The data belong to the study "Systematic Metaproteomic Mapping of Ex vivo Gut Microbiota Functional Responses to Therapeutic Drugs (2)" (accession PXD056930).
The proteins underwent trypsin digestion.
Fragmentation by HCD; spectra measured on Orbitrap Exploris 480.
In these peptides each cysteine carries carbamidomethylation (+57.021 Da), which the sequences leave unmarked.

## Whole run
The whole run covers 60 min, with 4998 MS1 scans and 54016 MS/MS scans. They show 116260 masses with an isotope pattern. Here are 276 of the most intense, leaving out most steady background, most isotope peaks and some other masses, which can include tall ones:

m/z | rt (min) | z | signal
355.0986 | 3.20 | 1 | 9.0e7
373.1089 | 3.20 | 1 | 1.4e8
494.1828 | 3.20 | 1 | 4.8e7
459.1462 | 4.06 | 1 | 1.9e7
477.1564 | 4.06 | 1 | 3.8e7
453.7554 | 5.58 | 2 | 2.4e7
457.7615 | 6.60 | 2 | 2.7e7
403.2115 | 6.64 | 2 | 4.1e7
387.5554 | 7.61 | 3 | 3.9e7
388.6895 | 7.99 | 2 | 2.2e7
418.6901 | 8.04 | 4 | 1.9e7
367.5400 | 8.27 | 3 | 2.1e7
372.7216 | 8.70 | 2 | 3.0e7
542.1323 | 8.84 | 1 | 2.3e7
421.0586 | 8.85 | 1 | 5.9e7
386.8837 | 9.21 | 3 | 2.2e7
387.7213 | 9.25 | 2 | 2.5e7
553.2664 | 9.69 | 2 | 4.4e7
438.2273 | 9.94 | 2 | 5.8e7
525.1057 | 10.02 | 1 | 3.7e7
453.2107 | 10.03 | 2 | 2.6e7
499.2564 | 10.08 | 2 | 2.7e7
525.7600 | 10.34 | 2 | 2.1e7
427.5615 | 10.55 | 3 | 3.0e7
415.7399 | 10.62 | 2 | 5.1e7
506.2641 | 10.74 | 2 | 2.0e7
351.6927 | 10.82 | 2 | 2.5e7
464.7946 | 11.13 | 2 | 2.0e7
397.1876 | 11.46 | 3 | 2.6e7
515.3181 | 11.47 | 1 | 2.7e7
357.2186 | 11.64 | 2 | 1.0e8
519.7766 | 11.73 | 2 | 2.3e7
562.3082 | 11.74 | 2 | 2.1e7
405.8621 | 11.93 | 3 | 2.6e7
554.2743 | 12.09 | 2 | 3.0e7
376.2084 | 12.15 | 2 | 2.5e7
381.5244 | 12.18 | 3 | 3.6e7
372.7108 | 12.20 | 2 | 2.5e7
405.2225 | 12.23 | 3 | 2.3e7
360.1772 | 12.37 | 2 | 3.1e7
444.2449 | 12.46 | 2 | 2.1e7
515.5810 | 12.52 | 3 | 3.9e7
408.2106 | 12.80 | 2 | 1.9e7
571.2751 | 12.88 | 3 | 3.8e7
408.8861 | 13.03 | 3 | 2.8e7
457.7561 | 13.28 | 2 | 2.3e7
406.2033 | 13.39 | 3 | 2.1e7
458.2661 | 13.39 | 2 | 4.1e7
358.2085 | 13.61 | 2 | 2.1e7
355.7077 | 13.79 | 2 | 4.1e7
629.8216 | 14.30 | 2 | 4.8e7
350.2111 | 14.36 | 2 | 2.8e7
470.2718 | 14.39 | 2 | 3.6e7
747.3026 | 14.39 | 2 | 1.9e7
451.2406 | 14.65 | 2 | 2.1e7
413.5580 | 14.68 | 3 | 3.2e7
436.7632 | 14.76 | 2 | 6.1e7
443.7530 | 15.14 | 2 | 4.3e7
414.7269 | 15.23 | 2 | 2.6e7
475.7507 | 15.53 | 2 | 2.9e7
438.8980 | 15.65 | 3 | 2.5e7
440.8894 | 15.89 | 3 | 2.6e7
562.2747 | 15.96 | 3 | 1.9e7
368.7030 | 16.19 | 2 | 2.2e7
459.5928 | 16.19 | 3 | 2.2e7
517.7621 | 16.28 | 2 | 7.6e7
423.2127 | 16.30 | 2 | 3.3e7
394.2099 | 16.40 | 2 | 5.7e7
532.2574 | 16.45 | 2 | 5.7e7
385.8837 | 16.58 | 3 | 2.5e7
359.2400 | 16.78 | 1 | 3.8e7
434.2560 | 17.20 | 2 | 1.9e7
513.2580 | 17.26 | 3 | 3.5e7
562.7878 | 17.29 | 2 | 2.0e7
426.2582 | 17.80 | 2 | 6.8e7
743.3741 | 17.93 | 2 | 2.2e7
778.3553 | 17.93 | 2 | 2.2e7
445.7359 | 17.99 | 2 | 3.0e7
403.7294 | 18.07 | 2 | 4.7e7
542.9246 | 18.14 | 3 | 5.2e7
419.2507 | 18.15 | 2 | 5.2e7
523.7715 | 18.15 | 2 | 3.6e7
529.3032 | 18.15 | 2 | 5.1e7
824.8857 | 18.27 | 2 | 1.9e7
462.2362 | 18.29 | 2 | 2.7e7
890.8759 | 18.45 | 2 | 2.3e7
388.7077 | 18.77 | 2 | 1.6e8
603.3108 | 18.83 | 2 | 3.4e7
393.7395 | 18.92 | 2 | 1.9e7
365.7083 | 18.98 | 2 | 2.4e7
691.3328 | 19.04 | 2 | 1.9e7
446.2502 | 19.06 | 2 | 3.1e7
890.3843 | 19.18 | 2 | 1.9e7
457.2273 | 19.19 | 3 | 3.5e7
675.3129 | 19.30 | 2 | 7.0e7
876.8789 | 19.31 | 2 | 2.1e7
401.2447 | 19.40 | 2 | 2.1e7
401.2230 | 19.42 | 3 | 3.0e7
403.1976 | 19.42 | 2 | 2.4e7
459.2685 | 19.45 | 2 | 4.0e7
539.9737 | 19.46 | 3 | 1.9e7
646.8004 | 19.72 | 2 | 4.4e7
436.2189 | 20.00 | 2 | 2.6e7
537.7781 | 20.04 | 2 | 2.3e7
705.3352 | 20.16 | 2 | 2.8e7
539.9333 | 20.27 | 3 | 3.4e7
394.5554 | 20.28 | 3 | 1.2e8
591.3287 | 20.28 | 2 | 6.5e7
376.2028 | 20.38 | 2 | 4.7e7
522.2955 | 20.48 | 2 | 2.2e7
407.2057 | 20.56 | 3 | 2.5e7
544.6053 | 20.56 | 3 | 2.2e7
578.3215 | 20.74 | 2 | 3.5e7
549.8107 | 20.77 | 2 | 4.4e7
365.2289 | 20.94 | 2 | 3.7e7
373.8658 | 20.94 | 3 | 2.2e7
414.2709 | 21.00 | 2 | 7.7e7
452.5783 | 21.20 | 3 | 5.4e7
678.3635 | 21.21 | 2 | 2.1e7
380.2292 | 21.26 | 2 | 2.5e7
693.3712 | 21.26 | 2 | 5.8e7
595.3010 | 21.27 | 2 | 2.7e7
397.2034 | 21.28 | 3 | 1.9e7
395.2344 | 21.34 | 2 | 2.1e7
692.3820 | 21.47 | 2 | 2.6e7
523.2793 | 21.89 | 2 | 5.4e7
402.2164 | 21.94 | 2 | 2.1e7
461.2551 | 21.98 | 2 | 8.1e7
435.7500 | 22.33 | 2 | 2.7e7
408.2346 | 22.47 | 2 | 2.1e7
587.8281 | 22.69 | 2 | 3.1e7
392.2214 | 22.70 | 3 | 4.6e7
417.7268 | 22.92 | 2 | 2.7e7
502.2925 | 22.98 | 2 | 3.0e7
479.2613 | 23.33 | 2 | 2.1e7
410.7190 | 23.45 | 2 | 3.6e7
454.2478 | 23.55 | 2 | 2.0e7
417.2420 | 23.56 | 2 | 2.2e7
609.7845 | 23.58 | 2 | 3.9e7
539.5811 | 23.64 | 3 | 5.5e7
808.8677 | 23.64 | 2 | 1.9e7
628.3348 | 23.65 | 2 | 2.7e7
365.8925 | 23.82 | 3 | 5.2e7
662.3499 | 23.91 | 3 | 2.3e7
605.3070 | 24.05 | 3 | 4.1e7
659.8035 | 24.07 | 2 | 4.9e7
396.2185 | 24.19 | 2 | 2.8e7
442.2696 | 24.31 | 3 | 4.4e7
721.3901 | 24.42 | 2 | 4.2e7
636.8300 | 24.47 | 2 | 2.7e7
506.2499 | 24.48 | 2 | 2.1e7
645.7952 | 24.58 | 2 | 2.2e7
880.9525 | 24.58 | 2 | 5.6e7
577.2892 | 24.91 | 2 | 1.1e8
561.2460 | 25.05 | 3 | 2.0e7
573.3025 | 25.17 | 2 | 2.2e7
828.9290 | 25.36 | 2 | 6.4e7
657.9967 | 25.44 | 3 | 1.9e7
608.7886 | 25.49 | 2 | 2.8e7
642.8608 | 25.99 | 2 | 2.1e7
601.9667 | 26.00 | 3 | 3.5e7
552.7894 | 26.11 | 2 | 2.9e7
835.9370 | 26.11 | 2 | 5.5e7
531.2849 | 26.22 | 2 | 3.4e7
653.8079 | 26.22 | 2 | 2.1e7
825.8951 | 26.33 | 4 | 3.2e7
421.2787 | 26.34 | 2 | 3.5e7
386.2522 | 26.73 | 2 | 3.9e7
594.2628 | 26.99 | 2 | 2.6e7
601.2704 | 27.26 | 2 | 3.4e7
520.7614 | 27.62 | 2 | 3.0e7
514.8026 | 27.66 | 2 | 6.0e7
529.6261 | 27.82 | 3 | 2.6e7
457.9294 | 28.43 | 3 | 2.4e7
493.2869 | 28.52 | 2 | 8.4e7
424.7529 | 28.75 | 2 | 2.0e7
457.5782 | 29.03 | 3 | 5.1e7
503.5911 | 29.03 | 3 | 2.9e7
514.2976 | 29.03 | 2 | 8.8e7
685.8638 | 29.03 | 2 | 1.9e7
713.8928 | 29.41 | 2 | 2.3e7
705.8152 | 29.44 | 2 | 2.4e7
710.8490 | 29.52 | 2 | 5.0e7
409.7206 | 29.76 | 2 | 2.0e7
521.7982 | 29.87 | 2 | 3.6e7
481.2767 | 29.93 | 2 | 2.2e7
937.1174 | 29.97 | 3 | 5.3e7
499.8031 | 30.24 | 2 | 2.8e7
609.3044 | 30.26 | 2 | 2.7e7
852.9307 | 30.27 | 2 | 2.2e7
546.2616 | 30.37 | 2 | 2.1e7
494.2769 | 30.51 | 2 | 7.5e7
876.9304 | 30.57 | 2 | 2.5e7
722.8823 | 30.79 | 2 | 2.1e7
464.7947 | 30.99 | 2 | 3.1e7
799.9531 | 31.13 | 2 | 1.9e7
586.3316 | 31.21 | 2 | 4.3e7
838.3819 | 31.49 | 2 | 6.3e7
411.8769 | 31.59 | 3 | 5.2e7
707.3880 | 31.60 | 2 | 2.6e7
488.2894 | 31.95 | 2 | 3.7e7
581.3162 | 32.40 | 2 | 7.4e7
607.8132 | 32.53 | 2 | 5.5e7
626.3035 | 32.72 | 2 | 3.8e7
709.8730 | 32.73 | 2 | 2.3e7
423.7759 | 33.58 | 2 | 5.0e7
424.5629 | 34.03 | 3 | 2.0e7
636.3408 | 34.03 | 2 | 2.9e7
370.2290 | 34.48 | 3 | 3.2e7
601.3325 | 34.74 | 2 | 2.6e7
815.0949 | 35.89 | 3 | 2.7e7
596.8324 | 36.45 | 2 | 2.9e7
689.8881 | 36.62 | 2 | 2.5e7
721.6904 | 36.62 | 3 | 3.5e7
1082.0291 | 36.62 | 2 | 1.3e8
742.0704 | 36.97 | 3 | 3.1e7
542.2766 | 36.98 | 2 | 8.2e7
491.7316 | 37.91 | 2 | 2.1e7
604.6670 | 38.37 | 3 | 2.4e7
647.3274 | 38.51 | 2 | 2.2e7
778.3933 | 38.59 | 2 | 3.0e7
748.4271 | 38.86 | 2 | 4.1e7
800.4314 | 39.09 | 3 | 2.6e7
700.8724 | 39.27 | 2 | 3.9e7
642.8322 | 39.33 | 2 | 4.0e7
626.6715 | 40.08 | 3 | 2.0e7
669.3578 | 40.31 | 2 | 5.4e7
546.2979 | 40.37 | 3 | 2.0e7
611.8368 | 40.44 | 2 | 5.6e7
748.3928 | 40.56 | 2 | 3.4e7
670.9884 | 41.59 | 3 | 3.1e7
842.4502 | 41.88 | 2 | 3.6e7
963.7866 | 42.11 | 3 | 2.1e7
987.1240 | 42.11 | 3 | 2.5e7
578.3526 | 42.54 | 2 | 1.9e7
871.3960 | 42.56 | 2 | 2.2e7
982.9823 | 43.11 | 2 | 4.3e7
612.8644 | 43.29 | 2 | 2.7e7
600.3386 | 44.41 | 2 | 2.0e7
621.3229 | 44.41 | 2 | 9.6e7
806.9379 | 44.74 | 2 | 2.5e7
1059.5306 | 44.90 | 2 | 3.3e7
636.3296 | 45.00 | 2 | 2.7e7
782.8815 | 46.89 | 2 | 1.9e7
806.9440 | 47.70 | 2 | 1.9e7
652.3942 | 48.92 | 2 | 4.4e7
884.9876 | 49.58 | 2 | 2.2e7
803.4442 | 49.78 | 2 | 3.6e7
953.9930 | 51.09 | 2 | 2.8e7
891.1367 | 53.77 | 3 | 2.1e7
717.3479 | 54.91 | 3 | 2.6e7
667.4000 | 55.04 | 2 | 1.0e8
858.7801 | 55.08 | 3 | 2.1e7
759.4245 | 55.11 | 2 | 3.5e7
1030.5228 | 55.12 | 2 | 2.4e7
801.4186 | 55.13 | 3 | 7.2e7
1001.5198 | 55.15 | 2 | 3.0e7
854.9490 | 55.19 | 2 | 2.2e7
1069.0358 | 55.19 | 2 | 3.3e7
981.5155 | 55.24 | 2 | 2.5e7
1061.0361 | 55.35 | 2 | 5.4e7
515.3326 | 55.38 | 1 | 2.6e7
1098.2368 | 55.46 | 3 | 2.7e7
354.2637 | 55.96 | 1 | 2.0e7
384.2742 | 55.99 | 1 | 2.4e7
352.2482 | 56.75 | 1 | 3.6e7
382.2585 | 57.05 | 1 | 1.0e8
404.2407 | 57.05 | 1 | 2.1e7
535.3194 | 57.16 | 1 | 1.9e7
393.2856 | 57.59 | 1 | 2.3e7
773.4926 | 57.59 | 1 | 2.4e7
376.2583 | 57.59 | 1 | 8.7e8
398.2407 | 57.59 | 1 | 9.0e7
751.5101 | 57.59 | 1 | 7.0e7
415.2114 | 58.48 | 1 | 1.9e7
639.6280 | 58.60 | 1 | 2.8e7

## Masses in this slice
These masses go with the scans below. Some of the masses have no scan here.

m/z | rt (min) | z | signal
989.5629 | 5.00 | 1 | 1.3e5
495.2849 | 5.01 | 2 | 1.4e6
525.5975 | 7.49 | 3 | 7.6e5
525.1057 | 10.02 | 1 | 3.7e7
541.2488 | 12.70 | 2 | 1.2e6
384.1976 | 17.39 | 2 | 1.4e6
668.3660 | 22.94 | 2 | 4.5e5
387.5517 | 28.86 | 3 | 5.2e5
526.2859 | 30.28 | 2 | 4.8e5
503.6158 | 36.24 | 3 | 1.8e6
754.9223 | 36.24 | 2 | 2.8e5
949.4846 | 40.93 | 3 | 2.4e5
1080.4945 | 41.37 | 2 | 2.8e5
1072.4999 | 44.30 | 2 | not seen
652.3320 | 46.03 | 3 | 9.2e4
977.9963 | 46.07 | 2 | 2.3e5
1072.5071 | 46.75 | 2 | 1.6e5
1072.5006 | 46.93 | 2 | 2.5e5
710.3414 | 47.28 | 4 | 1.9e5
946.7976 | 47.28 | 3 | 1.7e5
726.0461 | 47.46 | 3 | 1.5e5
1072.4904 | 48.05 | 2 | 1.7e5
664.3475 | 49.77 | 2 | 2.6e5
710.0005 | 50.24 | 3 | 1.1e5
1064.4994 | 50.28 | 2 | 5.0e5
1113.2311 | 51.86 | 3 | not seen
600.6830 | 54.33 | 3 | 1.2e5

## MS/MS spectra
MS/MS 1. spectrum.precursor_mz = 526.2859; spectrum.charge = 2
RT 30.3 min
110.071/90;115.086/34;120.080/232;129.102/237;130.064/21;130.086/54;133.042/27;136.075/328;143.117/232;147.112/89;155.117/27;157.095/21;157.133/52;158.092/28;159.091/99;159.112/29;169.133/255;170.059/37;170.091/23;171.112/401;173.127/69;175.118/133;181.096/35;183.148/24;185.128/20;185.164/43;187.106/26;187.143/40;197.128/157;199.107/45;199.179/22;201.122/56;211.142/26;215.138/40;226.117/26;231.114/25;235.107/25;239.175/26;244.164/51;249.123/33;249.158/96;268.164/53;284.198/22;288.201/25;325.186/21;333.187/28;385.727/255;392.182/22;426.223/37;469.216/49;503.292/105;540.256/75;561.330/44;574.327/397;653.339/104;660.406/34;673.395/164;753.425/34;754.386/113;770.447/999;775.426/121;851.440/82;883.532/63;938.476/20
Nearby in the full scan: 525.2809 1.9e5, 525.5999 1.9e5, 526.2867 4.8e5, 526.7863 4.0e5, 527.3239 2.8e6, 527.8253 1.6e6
Shortlist: none found

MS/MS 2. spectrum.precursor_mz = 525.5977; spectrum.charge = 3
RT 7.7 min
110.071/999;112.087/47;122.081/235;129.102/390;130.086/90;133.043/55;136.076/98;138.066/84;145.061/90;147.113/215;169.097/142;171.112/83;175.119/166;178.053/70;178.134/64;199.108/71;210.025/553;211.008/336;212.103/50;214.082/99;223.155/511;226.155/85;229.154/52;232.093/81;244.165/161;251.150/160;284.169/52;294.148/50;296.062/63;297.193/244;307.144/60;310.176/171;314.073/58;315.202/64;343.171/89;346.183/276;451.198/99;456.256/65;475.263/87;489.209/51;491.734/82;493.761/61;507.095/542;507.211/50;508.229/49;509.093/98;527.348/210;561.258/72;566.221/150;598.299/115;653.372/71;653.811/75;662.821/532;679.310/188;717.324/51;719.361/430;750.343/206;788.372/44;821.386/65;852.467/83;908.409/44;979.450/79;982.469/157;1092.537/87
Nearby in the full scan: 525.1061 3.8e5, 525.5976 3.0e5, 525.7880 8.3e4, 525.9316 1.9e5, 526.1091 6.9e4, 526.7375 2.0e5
Shortlist:
  HIEGRPPAGAQN(+0.98)GNR | confident, 98%
Ion assignments:
| m/z | ion |
|---|---|
| 110.071 | imm(H) |
| 112.087 | imm(R-NH3) |
| 175.119 | y1 |
| 223.155 | a2 |
| 251.150 | b2 |
| 343.171 | internal EGR |
| 346.183 | y3 |
| 456.256 | internal IEGR |
| 491.734 | y10 2+ |
| 493.761 | b10 2+ |
| 598.299 | y12 2+ |
| 653.811 | y13-H2O 2+ |
| 662.821 | y13 2+ |
| 717.324 | y7 |
| 719.361 | y14 2+ |
| 982.469 | y10 |

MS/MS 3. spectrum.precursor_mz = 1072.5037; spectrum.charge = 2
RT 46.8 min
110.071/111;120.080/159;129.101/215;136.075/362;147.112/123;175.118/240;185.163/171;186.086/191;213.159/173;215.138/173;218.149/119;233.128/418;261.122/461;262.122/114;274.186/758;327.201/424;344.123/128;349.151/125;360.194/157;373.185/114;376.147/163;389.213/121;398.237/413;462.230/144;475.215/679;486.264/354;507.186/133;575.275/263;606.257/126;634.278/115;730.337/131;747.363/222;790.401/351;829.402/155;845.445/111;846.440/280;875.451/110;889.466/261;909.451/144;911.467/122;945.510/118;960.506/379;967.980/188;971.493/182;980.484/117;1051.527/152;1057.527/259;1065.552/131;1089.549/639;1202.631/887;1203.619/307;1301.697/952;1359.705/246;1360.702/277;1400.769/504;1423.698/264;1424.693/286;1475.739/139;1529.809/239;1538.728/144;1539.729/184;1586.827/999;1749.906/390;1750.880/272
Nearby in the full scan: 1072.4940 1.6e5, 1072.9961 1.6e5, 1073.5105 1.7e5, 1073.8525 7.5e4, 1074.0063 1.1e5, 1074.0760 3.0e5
Shortlist:
  MDPYVDPFQAAGGSMVM(+15.99)IAK | tentative, 55%
  MDPYVDPFQAAGGSM(+15.99)VMIAK | doubtful, 35%
The peaks do not settle the modification site.
Ion assignments (top candidate):
| m/z | ion |
|---|---|
| 120.080 | imm(F) |
| 129.101 | y1-H2O |
| 136.075 | imm(Y) |
| 147.112 | y1 |
| 218.149 | y2 |
| 344.123 | b3 |
| 507.186 | b4 |
| 606.257 | b5 |
| 845.445 | y9-CH4SO |
| 909.451 | y9 |
| 980.484 | y10 |
| 1051.527 | y11 |
| 1359.705 | y14-CH4SO |
| 1360.702 | y14-CH4SO iso1 |
| 1423.698 | y14 |
| 1424.693 | y14 iso1 |
| 1538.728 | y15 |
| 1539.729 | y15 iso1 |

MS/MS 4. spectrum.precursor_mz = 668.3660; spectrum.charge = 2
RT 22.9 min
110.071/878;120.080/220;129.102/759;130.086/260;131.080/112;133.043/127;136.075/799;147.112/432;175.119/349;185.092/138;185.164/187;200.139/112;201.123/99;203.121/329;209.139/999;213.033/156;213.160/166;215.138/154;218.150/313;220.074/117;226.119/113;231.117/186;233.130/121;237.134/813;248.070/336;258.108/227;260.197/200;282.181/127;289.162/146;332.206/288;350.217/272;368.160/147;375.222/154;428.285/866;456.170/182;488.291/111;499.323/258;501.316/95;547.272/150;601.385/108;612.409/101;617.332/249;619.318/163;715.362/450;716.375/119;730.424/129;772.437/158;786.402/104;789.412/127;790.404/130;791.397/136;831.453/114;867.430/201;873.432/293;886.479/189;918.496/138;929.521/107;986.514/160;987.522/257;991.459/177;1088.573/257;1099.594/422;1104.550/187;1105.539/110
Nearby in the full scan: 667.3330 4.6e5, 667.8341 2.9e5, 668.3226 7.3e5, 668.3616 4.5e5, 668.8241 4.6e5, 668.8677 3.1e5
Shortlist:
  HVIISAPAGN(+0.98)DLK | fairly confident, 95%
Ion assignments:
| m/z | ion |
|---|---|
| 110.071 | imm(H) |
| 129.102 | y1-H2O |
| 130.086 | y1-NH3 |
| 147.112 | y1 |
| 209.139 | a2 |
| 226.119 | internal PAG |
| 237.134 | b2 |
| 260.197 | y2 |
| 332.206 | b3-H2O |
| 350.217 | b3 |
| 375.222 | y3 |
| 456.170 | internal PAGN(+0.98)D |
| 547.272 | y5 |
| 715.362 | y7 |
| 786.402 | y8 |
| 873.432 | y9 |
| 986.514 | y10 |
| 1099.594 | y11 |

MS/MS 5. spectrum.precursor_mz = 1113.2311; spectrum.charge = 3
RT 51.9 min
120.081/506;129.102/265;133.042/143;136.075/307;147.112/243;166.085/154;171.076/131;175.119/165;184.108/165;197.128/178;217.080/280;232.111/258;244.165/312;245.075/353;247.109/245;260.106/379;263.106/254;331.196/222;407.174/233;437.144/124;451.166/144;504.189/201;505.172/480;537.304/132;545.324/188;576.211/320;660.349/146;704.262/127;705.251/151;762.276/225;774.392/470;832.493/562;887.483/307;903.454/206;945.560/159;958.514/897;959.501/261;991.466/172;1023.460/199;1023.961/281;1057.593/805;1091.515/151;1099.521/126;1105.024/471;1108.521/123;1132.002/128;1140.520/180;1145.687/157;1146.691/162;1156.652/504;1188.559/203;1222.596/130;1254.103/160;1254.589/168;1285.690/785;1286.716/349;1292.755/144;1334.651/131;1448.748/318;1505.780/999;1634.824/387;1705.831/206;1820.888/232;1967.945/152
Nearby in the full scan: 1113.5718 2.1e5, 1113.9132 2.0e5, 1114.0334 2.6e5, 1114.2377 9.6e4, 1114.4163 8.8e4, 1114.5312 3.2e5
Shortlist:
  VM(+15.99)VTSHLGRPTEGEYNEEFSLLPVVNYLK | fairly confident, 90%
Ion assignments:
| m/z | ion |
|---|---|
| 120.081 | imm(F) |
| 129.102 | y1-H2O |
| 136.075 | imm(Y) |
| 147.112 | y1 |
| 247.109 | b2 |
| 537.304 | y4 |
| 832.493 | y7 |
| 945.560 | y8 |
| 1023.460 | b18 2+ |
| 1023.961 | b18 2+ iso1 |
| 1132.002 | b20-NH3 2+ |
| 1140.520 | b20 2+ |
| 1145.687 | y10 |
| 1146.691 | y10 iso1 |
| 1188.559 | b21-NH3 2+ |
| 1292.755 | y11 |
Likely co-fragmented peptide: QMFDAEGYEVVAINDLTSPK [z=2] - y2 244.165, b2 260.106, y3 331.196, b3 407.174, y5 545.324, y6 660.349, y7 774.392, y8 887.483, y9 958.514, y11 1156.652, y12 1285.690, y13 1448.748, y14 1505.780, y15 1634.824, y17 1820.888, y18 1967.945

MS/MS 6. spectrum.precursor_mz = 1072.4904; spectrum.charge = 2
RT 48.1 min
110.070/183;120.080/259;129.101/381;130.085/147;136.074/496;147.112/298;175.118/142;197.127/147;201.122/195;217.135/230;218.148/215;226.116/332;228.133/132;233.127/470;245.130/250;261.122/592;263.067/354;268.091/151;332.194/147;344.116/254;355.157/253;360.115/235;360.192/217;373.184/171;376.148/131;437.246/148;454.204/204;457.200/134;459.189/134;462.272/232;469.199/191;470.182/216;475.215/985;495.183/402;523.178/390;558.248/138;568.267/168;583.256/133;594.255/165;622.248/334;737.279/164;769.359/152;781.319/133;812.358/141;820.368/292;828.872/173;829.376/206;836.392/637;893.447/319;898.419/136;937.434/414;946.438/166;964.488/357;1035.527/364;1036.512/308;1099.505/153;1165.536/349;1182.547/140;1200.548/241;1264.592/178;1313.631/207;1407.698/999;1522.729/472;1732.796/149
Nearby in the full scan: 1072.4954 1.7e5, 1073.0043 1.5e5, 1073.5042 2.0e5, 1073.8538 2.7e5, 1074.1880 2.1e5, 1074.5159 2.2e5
Shortlist:
  M(+15.99)DPYVDPFQAAGGSMVMIAK | confident, 99%
Ion assignments:
| m/z | ion |
|---|---|
| 120.080 | imm(F) |
| 129.101 | y1-H2O |
| 130.085 | y1-NH3 |
| 136.074 | imm(Y) |
| 147.112 | y1 |
| 201.122 | y2-NH3 |
| 218.148 | y2 |
| 263.067 | b2 |
| 360.115 | b3 |
| 360.192 | internal PYV |
| 373.184 | internal PFQ |
| 376.148 | internal DPY |
| 462.272 | y4 |
| 475.215 | internal DPYV |
| 523.178 | b4 |
| 558.248 | b5-CH4SO |
| 594.255 | a5 |
| 622.248 | b5 |
| 737.279 | b6 |
| 893.447 | y9 |
| 964.488 | y10 |
| 1035.527 | y11 |
| 1407.698 | y14 |
| 1522.729 | y15 |

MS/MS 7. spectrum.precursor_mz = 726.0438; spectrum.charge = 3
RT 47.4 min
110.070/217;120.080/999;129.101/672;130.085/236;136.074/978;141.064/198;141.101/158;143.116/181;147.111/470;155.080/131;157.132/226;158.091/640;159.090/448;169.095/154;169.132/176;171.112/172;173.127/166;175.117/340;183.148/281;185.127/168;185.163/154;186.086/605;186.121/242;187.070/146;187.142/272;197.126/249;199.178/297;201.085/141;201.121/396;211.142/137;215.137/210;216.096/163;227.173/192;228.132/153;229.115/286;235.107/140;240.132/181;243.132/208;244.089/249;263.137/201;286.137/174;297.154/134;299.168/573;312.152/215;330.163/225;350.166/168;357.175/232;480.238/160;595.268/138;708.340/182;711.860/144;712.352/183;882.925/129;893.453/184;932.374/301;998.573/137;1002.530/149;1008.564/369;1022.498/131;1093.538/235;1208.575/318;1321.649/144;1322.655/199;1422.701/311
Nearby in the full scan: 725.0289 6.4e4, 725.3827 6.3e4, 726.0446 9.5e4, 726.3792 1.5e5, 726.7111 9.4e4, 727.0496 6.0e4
Shortlist:
  NALLENVTLDAEGKIDFADK | confident, 99%
Ion assignments:
| m/z | ion |
|---|---|
| 120.080 | imm(F) |
| 129.101 | y1-H2O |
| 130.085 | y1-NH3 |
| 147.111 | y1 |
| 158.091 | a2 |
| 186.086 | b2 |
| 299.168 | b3 |
| 312.152 | internal TLD-H2O |
| 330.163 | internal TLD |
| 357.175 | internal LEN |
| 480.238 | y4 |
| 595.268 | y5 |
| 708.340 | y6 |
| 711.860 | y13 2+ |
| 882.925 | y16 2+ |
| 893.453 | y8 |
| 1022.498 | y9 |
| 1093.538 | y10 |
| 1208.575 | y11 |
| 1321.649 | y12 |
| 1322.655 | b13-H2O |
| 1422.701 | y13 |

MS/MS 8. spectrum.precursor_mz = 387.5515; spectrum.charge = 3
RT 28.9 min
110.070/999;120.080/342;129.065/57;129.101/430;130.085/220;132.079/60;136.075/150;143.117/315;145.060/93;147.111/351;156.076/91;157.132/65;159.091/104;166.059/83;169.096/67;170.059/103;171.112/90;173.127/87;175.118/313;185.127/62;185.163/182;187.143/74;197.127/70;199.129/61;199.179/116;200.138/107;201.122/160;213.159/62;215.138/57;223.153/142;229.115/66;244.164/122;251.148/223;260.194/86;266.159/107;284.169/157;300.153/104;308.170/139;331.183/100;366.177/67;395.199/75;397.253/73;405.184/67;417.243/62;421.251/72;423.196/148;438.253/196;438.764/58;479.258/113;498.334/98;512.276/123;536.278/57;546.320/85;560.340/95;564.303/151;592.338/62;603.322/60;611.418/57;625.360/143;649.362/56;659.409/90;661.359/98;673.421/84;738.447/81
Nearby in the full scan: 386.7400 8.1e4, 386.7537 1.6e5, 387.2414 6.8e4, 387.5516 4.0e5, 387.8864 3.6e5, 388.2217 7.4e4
Shortlist:
  N(+0.98)GIHIIDLHK | confident, 98%
Ion assignments:
| m/z | ion |
|---|---|
| 110.070 | imm(H) |
| 129.101 | y1-H2O |
| 130.085 | y1-NH3 |
| 145.060 | a2 |
| 147.111 | y1 |
| 199.129 | y3 2+ |
| 266.159 | y2-H2O |
| 284.169 | y2 |
| 308.170 | internal GIH |
| 366.177 | internal DLH |
| 395.199 | a4 |
| 397.253 | y3 |
| 405.184 | b4-H2O |
| 421.251 | internal GIHI |
| 423.196 | b4 |
| 438.253 | y7 2+ |
| 479.258 | internal HIID |
| 512.276 | y4 |
| 536.278 | b5 |
| 625.360 | y5 |
| 649.362 | b6 |
| 738.447 | y6 |

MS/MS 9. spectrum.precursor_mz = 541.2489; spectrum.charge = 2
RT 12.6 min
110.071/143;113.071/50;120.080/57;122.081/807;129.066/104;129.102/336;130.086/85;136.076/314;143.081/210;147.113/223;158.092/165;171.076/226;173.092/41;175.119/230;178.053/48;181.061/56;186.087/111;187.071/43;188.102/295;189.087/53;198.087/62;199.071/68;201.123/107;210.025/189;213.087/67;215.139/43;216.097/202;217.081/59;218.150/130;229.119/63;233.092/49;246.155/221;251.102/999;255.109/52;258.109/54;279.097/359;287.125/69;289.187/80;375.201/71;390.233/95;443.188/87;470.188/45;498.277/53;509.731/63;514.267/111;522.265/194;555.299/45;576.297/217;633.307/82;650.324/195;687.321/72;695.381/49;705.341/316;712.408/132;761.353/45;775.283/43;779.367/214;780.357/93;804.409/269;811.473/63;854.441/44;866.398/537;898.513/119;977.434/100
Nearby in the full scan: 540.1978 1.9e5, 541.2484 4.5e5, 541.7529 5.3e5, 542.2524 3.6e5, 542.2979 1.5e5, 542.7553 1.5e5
Shortlist:
  NTSEQFEAR | confident, 99%
Ion assignments:
| m/z | ion |
|---|---|
| 120.080 | imm(F) |
| 158.092 | y1-NH3 |
| 175.119 | y1 |
| 188.102 | a2 |
| 198.087 | b2-H2O |
| 199.071 | b2-NH3 |
| 216.097 | b2 |
| 246.155 | y2 |
| 375.201 | y3 |
| 522.265 | y4 |
| 650.324 | y5 |
| 761.353 | y6-H2O |
| 779.367 | y6 |
| 866.398 | y7 |

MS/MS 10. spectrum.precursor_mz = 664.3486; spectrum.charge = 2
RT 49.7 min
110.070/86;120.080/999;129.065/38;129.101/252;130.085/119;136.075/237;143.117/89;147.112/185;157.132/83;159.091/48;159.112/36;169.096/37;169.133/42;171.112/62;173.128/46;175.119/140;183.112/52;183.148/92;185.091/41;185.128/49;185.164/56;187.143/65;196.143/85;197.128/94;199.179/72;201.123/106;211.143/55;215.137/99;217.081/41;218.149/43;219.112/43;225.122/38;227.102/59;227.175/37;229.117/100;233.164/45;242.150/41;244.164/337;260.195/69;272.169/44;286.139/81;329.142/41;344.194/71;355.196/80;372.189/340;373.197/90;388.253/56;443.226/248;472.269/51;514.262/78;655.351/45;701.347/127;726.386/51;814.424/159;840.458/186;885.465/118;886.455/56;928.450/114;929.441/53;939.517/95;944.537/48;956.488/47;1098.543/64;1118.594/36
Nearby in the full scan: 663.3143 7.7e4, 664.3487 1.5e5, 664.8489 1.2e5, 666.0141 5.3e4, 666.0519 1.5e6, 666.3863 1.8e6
Shortlist:
  (-17.03)-QLFAAINDVEPK | confident, 99%
Ion assignments:
| m/z | ion |
|---|---|
| 120.080 | imm(F) |
| 129.101 | y1-H2O |
| 130.085 | y1-NH3 |
| 147.112 | y1 |
| 157.132 | internal AI-CO |
| 185.128 | internal AI |
| 197.128 | a2 |
| 201.123 | internal VE-CO |
| 219.112 | internal FA |
| 225.122 | b2 |
| 227.102 | internal EP |
| 229.117 | internal VE |
| 244.164 | y2 |
| 329.142 | internal NDV |
| 344.194 | a3 |
| 355.196 | y3-H2O |
| 372.189 | b3 |
| 443.226 | b4 |
| 472.269 | y4 |
| 514.262 | b5 |
| 701.347 | y6 |
| 814.424 | y7 |
| 885.465 | y8 |
| 956.488 | y9 |

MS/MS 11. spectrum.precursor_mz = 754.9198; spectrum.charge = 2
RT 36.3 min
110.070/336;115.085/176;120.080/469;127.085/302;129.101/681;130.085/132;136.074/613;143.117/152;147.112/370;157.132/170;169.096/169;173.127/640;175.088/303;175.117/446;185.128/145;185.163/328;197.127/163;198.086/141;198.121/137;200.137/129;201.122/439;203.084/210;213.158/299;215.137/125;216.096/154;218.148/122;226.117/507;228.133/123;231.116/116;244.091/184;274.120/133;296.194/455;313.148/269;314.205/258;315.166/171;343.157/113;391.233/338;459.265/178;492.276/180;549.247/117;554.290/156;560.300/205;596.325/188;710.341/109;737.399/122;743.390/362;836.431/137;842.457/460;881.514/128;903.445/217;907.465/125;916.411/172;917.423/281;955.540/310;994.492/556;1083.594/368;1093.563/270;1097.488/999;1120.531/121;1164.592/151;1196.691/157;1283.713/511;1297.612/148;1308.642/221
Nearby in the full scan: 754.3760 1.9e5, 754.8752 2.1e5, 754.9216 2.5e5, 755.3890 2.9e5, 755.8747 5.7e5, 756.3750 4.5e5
Shortlist:
  PQSLQIVFHGINR | confident, 99%
Ion assignments:
| m/z | ion |
|---|---|
| 110.070 | imm(H) |
| 120.080 | imm(F) |
| 175.117 | y1 |
| 198.121 | a2 |
| 226.117 | b2 |
| 313.148 | b3 |
| 459.265 | y4 |
| 554.290 | b5 |
| 596.325 | y5 |
| 743.390 | y6 |
| 842.457 | y7 |
| 955.540 | y8 |
| 1083.594 | y9 |
| 1196.691 | y10 |
| 1283.713 | y11 |
Likely co-fragmented peptide: AMASGVSACLATPFK [z=2] - y1 147.112, b2 203.084, b3 274.120, y3 391.233, y4 492.276, y7 836.431, y8 907.465, y9 994.492, y10 1093.563

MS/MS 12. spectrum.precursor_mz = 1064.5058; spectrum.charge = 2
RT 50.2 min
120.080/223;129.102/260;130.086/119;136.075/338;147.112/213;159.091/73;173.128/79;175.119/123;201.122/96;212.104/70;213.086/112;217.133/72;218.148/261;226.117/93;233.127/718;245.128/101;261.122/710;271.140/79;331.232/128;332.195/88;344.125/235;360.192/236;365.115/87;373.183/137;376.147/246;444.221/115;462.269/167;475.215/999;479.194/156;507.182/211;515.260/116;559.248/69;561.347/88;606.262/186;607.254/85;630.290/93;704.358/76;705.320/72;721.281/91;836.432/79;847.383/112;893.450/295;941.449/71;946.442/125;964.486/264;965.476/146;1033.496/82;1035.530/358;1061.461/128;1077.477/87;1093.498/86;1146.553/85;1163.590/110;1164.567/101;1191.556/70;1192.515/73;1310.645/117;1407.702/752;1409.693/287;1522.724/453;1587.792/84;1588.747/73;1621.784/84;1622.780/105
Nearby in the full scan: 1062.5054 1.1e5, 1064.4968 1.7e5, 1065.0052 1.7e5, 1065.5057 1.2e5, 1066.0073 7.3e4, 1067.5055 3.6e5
Against scan 6, the neutral mass is about 15.97 Da lighter. Shared peaks include scan 6's y1, y2, y4, y9, y10, y11, y14 and y15.
Shortlist:
  MDPYVDPFQAAGGSMVMIAK | fairly confident, 90%
Ion assignments:
| m/z | ion |
|---|---|
| 120.080 | imm(F) |
| 129.102 | y1-H2O |
| 130.086 | y1-NH3 |
| 136.075 | imm(Y) |
| 147.112 | y1 |
| 201.122 | y2-NH3 |
| 213.086 | internal DP |
| 217.133 | internal PF-CO |
| 218.148 | y2 |
| 233.127 | internal PY-CO |
| 245.128 | internal PF |
| 261.122 | internal PY |
| 271.140 | internal QAA |
| 331.232 | y3 |
| 344.125 | b3 |
| 373.183 | internal PFQ |
| 376.147 | internal DPY |
| 444.221 | internal PFQA |
| 462.269 | y4 |
| 475.215 | internal DPYV |
| 479.194 | a4 |
| 507.182 | b4 |
| 515.260 | internal PFQAA |
| 561.347 | y5 |
| 606.262 | b5 |
| 704.358 | y14 2+ |
| 721.281 | b6 |
| 836.432 | y8 |
| 893.450 | y9 |
| 941.449 | y18 2+ |
| 964.486 | y10 |
| 1035.530 | y11 |
| 1146.553 | y12-NH3 |
| 1163.590 | y12 |
| 1310.645 | y13 |
| 1407.702 | y14 |
| 1522.724 | y15 |
| 1621.784 | y16 |
| 1622.780 | y16 iso1 |

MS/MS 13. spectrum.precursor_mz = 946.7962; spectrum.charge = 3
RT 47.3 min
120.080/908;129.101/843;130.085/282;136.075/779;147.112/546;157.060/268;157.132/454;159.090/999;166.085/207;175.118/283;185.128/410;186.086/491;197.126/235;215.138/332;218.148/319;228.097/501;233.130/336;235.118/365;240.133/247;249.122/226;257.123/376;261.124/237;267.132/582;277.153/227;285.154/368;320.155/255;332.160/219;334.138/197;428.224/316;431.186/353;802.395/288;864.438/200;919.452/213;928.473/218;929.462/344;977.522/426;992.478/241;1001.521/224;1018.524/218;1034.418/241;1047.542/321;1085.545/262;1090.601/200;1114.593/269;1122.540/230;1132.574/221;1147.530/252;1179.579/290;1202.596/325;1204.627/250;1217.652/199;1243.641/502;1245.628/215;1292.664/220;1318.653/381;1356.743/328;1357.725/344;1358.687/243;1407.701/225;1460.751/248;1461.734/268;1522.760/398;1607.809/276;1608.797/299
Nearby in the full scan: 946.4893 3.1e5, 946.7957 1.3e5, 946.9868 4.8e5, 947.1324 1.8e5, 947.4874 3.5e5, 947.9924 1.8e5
Shortlist:
  ADFTPHSVFSASNNAIDYLRGDELAK | fairly confident, 90%
Ion assignments:
| m/z | ion |
|---|---|
| 120.080 | imm(F) |
| 129.101 | y1-H2O |
| 130.085 | y1-NH3 |
| 136.075 | imm(Y) |
| 147.112 | y1 |
| 218.148 | y2 |
| 334.138 | b3 |
| 992.478 | y18 2+ |
| 1047.542 | y9-NH3 |
| 1085.545 | y20 2+ |
| 1179.579 | y10 |
| 1202.596 | y22 2+ |
| 1292.664 | y11 |
| 1460.751 | y13-NH3 |

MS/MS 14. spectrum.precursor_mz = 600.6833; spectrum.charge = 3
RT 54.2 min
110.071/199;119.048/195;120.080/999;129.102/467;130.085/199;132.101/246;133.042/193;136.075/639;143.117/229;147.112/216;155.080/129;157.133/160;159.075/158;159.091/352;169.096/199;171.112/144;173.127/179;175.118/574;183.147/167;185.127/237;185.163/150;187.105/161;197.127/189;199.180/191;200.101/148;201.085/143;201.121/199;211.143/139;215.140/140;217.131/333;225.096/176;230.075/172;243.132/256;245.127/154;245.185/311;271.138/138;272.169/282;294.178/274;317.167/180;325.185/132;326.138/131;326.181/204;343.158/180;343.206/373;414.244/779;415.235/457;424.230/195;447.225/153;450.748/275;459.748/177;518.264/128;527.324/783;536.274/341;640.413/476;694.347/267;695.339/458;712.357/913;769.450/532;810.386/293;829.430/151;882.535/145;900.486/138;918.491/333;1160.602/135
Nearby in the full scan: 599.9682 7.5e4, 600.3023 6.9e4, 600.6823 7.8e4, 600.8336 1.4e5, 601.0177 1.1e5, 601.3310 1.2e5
Shortlist:
  SHTPLPLTALELLAPAR | confident, 99%
Ion assignments:
| m/z | ion |
|---|---|
| 110.071 | imm(H) |
| 175.118 | y1 |
| 225.096 | b2 |
| 317.167 | b6 2+ |
| 326.138 | b3 |
| 326.181 | y3-NH3 |
| 343.206 | y3 |
| 414.244 | y4 |
| 415.235 | b8-H2O 2+ |
| 424.230 | b8 2+ |
| 450.748 | b9-H2O 2+ |
| 459.748 | b9 2+ |
| 518.264 | b5-H2O |
| 527.324 | y5 |
| 536.274 | b5 |
| 640.413 | y6 |
| 769.450 | y7 |
| 882.535 | y8 |
| 900.486 | b9-H2O |
| 918.491 | b9 |
| 1160.602 | b11 |

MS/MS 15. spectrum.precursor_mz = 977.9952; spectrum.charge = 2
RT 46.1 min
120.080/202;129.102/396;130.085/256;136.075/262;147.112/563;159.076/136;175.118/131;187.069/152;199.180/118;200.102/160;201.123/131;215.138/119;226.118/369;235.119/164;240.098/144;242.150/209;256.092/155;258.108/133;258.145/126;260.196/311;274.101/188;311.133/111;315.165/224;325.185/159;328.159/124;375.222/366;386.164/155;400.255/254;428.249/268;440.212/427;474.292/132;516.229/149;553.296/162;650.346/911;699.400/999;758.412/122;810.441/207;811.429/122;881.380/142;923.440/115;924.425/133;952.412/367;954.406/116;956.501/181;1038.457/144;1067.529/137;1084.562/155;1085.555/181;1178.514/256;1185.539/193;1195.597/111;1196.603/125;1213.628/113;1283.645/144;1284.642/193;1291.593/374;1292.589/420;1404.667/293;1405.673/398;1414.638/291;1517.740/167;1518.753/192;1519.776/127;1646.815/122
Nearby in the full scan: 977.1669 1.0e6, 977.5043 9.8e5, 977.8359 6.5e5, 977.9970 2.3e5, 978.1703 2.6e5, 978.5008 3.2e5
Shortlist:
  SGIGLITQFDASDPGFTTK | confident, 99%
Ion assignments:
| m/z | ion |
|---|---|
| 120.080 | imm(F) |
| 129.102 | y1-H2O |
| 130.085 | y1-NH3 |
| 147.112 | y1 |
| 258.145 | b3 |
| 315.165 | b4 |
| 400.255 | a5 |
| 428.249 | b5 |
| 553.296 | y5 |
| 650.346 | y6 |
| 923.440 | y9 |
| 1038.457 | y10 |
| 1085.555 | b11-H2O |
| 1185.539 | y11 |
| 1414.638 | y13 |
Likely co-fragmented peptide: DASLEMPHAPEILLQAQQEQPQVDIK [z=3] - b2 187.069, y2 260.196, b3 274.101, y3 375.222, y4 474.292, b5 516.229, y6 699.400, b8 881.380, b9 952.412, y8 956.501, y9 1084.562, b11 1178.514, y11 1283.645, b12 1291.593, b13 1404.667

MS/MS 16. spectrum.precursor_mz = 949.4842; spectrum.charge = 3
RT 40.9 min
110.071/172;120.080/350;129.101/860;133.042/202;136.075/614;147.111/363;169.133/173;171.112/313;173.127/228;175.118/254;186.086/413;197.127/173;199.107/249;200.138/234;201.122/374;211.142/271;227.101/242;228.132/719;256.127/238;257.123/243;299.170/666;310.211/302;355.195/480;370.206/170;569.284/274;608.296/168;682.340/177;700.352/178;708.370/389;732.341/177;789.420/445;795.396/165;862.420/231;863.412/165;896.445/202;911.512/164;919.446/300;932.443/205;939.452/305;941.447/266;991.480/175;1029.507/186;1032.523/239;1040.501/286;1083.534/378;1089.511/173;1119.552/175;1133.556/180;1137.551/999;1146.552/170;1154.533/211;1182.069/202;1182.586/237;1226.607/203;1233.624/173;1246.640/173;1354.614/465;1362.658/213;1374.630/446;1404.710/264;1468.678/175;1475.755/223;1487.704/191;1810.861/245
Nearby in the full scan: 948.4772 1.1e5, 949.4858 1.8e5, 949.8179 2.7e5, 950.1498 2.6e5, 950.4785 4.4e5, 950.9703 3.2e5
Shortlist:
  INAANPTPEKPFVLGCPTGSSPLGMYK | confident, 99%
Ion assignments:
| m/z | ion |
|---|---|
| 120.080 | imm(F) |
| 129.101 | y1-H2O |
| 133.042 | imm(C(cam)) |
| 136.075 | imm(Y) |
| 147.111 | y1 |
| 200.138 | a2 |
| 228.132 | b2 |
| 256.127 | internal PTG |
| 257.123 | internal NAA |
| 299.170 | b3 |
| 355.195 | internal PEK |
| 370.206 | b4 |
| 569.284 | y11 2+ |
| 682.340 | b7 |
| 708.370 | y6 |
| 795.396 | y7 |
| 939.452 | y9 |
| 1040.501 | y10 |
| 1119.552 | y11-H2O |
| 1133.556 | y21 2+ |
| 1137.551 | y11 |
| 1182.069 | y22 2+ |
| 1354.614 | y13 |
| 1475.755 | b14-NH3 |
| 1810.861 | y17 |

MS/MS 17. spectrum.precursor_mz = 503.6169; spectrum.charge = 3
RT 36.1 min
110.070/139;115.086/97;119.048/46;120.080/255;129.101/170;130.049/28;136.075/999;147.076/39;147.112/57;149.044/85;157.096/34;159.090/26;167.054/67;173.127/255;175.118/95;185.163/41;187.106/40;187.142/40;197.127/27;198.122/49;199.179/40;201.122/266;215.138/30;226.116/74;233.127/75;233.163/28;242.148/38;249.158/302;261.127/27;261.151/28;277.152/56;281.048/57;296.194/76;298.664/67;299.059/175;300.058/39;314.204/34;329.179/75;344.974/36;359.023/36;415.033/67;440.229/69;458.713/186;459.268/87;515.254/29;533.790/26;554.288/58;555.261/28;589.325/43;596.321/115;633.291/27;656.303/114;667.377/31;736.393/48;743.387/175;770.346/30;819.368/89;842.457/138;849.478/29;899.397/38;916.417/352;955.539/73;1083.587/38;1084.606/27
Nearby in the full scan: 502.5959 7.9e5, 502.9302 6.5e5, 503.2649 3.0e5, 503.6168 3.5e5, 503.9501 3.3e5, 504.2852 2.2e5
Same neutral mass as scan 11, at another charge and at about the same time. Recurring here: that scan's b5, y1, y4, y5, y6, y7, y8 and y9.
Shortlist:
  PQSLQIVFHGINR | confident, 99%
Ion assignments:
| m/z | ion |
|---|---|
| 110.070 | imm(H) |
| 120.080 | imm(F) |
| 175.118 | y1 |
| 198.122 | a2 |
| 226.116 | b2 |
| 298.664 | y5 2+ |
| 329.179 | internal QSL |
| 459.268 | y4 |
| 533.790 | y9-NH3 2+ |
| 554.288 | b5 |
| 596.321 | y5 |
| 667.377 | b6 |
| 743.387 | y6 |
| 842.457 | y7 |
| 955.539 | y8 |
| 1083.587 | y9 |
Likely co-fragmented peptide: YLSLLPYTDRHQ [z=3] - y1 147.076, b2 277.152, y4 555.261, y5 656.303, y6 819.368, y7 916.417

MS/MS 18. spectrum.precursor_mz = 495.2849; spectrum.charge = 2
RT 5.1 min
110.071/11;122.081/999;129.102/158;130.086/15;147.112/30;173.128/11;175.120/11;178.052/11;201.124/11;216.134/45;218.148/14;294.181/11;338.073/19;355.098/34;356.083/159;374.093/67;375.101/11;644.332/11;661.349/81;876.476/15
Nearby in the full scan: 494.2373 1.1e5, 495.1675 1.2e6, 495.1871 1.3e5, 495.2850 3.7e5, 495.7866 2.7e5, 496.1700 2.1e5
Shortlist:
  ISKPTTTNK | fairly confident, 90%
Ion assignments:
| m/z | ion |
|---|---|
| 129.102 | y1-H2O |
| 130.086 | y1-NH3 |
| 147.112 | y1 |
| 173.128 | a2 |
| 201.124 | b2 |
| 644.332 | y6-NH3 |
| 661.349 | y6 |
| 876.476 | y8 |

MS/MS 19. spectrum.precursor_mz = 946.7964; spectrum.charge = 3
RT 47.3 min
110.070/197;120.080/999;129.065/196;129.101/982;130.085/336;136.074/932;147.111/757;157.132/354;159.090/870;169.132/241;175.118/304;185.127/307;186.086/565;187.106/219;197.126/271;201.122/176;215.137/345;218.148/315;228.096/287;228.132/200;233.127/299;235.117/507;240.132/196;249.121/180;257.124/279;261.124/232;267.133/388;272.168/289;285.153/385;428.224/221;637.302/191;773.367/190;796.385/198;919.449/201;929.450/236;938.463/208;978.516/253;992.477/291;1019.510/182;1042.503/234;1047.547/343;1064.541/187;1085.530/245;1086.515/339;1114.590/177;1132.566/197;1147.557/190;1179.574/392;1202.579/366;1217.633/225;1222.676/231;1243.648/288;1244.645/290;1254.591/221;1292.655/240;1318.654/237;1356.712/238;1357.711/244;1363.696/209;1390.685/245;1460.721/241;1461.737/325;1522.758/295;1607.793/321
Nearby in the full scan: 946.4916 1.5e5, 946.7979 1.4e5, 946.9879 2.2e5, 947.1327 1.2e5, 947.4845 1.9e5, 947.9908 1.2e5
Same precursor as scan 13 and at about the same time. The peaks in common include scan 13's y1, y2, y10, y11, y18 2+, y20 2+ and y22 2+.
Shortlist:
  ADFTPHSVFSASNNAIDYLRGDELAK | fairly confident, 90%
Ion assignments:
| m/z | ion |
|---|---|
| 110.070 | imm(H) |
| 120.080 | imm(F) |
| 129.101 | y1-H2O |
| 130.085 | y1-NH3 |
| 136.074 | imm(Y) |
| 147.111 | y1 |
| 201.122 | y2-NH3 |
| 218.148 | y2 |
| 796.385 | y14 2+ |
| 992.477 | y18 2+ |
| 1047.547 | y9-NH3 |
| 1064.541 | y9 |
| 1085.530 | y20 2+ |
| 1179.574 | y10 |
| 1202.579 | y22 2+ |
| 1254.591 | b23 2+ |
| 1292.655 | y11 |
| 1363.696 | y12 |
| 1460.721 | y13-NH3 |

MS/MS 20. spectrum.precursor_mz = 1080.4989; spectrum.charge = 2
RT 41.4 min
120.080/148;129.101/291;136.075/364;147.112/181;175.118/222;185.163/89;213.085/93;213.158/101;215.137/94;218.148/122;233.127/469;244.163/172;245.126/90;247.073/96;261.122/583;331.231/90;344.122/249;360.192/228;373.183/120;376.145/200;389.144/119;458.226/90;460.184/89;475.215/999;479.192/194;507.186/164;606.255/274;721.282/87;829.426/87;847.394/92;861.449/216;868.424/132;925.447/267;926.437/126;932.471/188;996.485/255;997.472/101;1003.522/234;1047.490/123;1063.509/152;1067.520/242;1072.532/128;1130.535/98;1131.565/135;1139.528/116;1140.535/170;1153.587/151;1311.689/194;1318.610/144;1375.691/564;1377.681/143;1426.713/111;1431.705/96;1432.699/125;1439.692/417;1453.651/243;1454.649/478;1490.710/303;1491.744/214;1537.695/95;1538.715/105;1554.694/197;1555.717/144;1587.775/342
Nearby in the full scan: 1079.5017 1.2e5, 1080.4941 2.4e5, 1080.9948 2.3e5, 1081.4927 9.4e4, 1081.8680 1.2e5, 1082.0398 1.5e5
Against scan 12, the neutral mass is about 31.99 Da heavier. The peaks in common include that scan's b3, b4, b5, b6, y1, y2 and y3. Shifted by that mass: that scan's y8 to 868.424, y9 to 925.447, y10 to 996.485, y11 to 1067.520, y14 to 1439.692.
Shortlist:
  MDPYVDPFQAAGGSM(+15.99)VM(+15.99)IAK | confident, 99%
Ion assignments:
| m/z | ion |
|---|---|
| 120.080 | imm(F) |
| 129.101 | y1-H2O |
| 136.075 | imm(Y) |
| 147.112 | y1 |
| 218.148 | y2 |
| 247.073 | b2 |
| 331.231 | y3 |
| 344.122 | b3 |
| 360.192 | internal PYV |
| 373.183 | internal PFQ |
| 376.145 | internal DPY |
| 475.215 | internal DPYV |
| 479.192 | a4 |
| 507.186 | b4 |
| 606.255 | b5 |
| 721.282 | b6 |
| 861.449 | y9-CH4SO |
| 868.424 | y8 |
| 925.447 | y9 |
| 996.485 | y10 |
| 1003.522 | y11-CH4SO |
| 1067.520 | y11 |
| 1375.691 | y14-CH4SO |
| 1439.692 | y14 |
| 1537.695 | y15-NH3 |
| 1554.694 | y15 |

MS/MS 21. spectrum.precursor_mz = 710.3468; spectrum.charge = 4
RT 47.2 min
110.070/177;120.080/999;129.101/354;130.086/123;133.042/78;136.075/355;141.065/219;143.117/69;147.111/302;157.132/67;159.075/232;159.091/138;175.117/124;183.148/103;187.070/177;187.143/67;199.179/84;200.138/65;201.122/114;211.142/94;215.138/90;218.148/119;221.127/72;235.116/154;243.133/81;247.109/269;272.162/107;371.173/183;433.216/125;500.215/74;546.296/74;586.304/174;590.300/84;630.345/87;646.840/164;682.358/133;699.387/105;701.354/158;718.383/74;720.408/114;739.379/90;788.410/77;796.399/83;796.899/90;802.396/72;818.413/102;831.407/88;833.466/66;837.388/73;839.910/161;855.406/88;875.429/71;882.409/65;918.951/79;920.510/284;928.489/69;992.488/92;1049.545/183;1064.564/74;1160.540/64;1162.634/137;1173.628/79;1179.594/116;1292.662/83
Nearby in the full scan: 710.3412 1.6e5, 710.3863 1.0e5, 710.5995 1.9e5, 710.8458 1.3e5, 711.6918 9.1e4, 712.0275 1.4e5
The same neutral mass as scan 13, in a different charge state and at about the same time. Recurring here: that scan's y1, y2, y10, y11 and y18 2+.
Shortlist:
  ADFTPHSVFSASNNAIDYLRGDELAK | confident, 99%
Ion assignments:
| m/z | ion |
|---|---|
| 110.070 | imm(H) |
| 120.080 | imm(F) |
| 129.101 | y1-H2O |
| 130.086 | y1-NH3 |
| 136.075 | imm(Y) |
| 147.111 | y1 |
| 159.075 | a2 |
| 187.070 | b2 |
| 200.138 | y2-H2O |
| 201.122 | y2-NH3 |
| 215.138 | internal EL-CO |
| 218.148 | y2 |
| 235.116 | internal PH |
| 243.133 | internal EL |
| 590.300 | y10 2+ |
| 646.840 | y11 2+ |
| 682.358 | y12 2+ |
| 739.379 | y13 2+ |
| 788.410 | y7 |
| 796.399 | y14 2+ |
| 796.899 | y14 2+ iso1 |
| 831.407 | y15-NH3 2+ |
| 837.388 | b8-H2O |
| 839.910 | y15 2+ |
| 875.429 | y16 2+ |
| 918.951 | y17 2+ |
| 992.488 | y18 2+ |
| 1064.564 | y9 |
| 1160.540 | b11 |
| 1179.594 | y10 |
| 1292.662 | y11 |

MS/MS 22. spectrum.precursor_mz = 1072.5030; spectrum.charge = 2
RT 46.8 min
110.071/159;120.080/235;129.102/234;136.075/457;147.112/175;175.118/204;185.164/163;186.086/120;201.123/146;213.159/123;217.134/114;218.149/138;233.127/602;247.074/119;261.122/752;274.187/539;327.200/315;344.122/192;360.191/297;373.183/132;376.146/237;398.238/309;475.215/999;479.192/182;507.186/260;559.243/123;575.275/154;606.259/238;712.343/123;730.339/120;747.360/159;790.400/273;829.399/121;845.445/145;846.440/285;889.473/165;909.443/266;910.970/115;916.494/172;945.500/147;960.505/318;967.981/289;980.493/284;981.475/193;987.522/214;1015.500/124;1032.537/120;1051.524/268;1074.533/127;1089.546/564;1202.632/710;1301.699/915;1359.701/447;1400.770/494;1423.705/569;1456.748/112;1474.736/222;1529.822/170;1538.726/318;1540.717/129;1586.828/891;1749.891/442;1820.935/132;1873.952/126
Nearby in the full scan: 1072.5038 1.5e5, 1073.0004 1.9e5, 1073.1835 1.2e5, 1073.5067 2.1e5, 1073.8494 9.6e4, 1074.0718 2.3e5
Against scan 20, this peptide measures about 15.99 Da lighter. Recurring here: scan 20's b2, b3, b4, b5, y1 and y2. Moved by the same mass: scan 20's y9 to 909.443, y10 to 980.493, y11 to 1051.524, y14 to 1423.705, y15 to 1538.726.
Shortlist:
  MDPYVDPFQAAGGSM(+15.99)VMIAK | tentative, 50%
  MDPYVDPFQAAGGSMVM(+15.99)IAK | tentative, 45%
The peaks do not settle the modification site.
Ion assignments (top candidate):
| m/z | ion |
|---|---|
| 120.080 | imm(F) |
| 129.102 | y1-H2O |
| 136.075 | imm(Y) |
| 147.112 | y1 |
| 186.086 | internal AGG |
| 201.123 | y2-NH3 |
| 218.149 | y2 |
| 247.074 | b2 |
| 344.122 | b3 |
| 360.191 | internal PYV |
| 373.183 | internal PFQ |
| 376.146 | internal DPY |
| 475.215 | internal DPYV |
| 479.192 | a4 |
| 507.186 | b4 |
| 606.259 | b5 |
| 712.343 | y14 2+ |
| 909.443 | y9 |
| 916.494 | y10-CH4SO |
| 980.493 | y10 |
| 987.522 | y11-CH4SO |
| 1051.524 | y11 |
| 1359.701 | y14-CH4SO |
| 1423.705 | y14 |
| 1474.736 | y15-CH4SO |
| 1538.726 | y15 |

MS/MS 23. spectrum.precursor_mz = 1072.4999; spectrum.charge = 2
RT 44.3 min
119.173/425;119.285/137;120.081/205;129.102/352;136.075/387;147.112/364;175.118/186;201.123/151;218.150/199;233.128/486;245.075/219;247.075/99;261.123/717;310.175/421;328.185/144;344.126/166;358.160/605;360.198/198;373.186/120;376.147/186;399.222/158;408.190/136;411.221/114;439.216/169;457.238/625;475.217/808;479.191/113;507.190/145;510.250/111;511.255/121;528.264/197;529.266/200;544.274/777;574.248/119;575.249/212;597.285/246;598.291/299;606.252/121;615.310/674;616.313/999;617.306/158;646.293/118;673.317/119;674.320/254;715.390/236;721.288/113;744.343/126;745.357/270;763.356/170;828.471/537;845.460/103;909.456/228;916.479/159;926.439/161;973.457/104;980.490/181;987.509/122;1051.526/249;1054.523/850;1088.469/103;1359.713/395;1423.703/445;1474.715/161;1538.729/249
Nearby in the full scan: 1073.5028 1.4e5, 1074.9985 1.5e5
Against scan 20, this peptide measures about 16.00 Da lighter. Recurring here: that scan's b2, b3, b4, b5, b6, y1 and y2. Shifted by that mass: scan 20's y9 to 909.456, y10 to 980.490, y11 to 1051.526, y14 to 1423.703, y15 to 1538.729.
Shortlist:
  MDPYVDPFQAAGGSM(+15.99)VMIAK | tentative, 50%
  MDPYVDPFQAAGGSMVM(+15.99)IAK | tentative, 45%
The peaks do not settle the modification site.
Ion assignments (top candidate):
| m/z | ion |
|---|---|
| 120.081 | imm(F) |
| 129.102 | y1-H2O |
| 136.075 | imm(Y) |
| 147.112 | y1 |
| 201.123 | y2-NH3 |
| 218.150 | y2 |
| 247.075 | b2 |
| 344.126 | b3 |
| 479.191 | a4 |
| 507.190 | b4 |
| 606.252 | b5 |
| 721.288 | b6 |
| 909.456 | y9 |
| 980.490 | y10 |
| 1051.526 | y11 |
| 1359.713 | y14-CH4SO |
| 1423.703 | y14 |
| 1538.729 | y15 |

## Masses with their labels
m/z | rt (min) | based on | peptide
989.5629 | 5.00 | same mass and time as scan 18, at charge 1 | ISKPTTTNK
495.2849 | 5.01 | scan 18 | ISKPTTTNK
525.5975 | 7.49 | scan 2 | HIEGRPPAGAQN(+0.98)GNR
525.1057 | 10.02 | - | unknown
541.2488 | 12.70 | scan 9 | NTSEQFEAR
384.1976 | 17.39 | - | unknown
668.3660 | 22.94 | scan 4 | HVIISAPAGN(+0.98)DLK
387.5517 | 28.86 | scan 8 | N(+0.98)GIHIIDLHK
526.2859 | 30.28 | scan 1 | unknown
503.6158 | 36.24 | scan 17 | PQSLQIVFHGINR
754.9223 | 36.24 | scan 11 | PQSLQIVFHGINR
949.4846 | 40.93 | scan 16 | INAANPTPEKPFVLGCPTGSSPLGMYK
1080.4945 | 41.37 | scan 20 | MDPYVDPFQAAGGSM(+15.99)VM(+15.99)IAK
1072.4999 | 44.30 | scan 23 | MDPYVDPFQAAGGSM(+15.99)VMIAK (site uncertain)
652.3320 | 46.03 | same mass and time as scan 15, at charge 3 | SGIGLITQFDASDPGFTTK
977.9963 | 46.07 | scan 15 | SGIGLITQFDASDPGFTTK
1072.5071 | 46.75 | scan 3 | MDPYVDPFQAAGGSMVM(+15.99)IAK (site uncertain)
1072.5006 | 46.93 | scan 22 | MDPYVDPFQAAGGSM(+15.99)VMIAK (site uncertain)
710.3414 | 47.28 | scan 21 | ADFTPHSVFSASNNAIDYLRGDELAK
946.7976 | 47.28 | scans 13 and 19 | ADFTPHSVFSASNNAIDYLRGDELAK
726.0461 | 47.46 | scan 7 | NALLENVTLDAEGKIDFADK
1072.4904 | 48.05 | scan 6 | M(+15.99)DPYVDPFQAAGGSMVMIAK
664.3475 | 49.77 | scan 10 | (-17.03)-QLFAAINDVEPK
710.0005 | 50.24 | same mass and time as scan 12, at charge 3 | MDPYVDPFQAAGGSMVMIAK
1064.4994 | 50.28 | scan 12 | MDPYVDPFQAAGGSMVMIAK
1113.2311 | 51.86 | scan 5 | VM(+15.99)VTSHLGRPTEGEYNEEFSLLPVVNYLK
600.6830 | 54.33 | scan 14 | SHTPLPLTALELLAPAR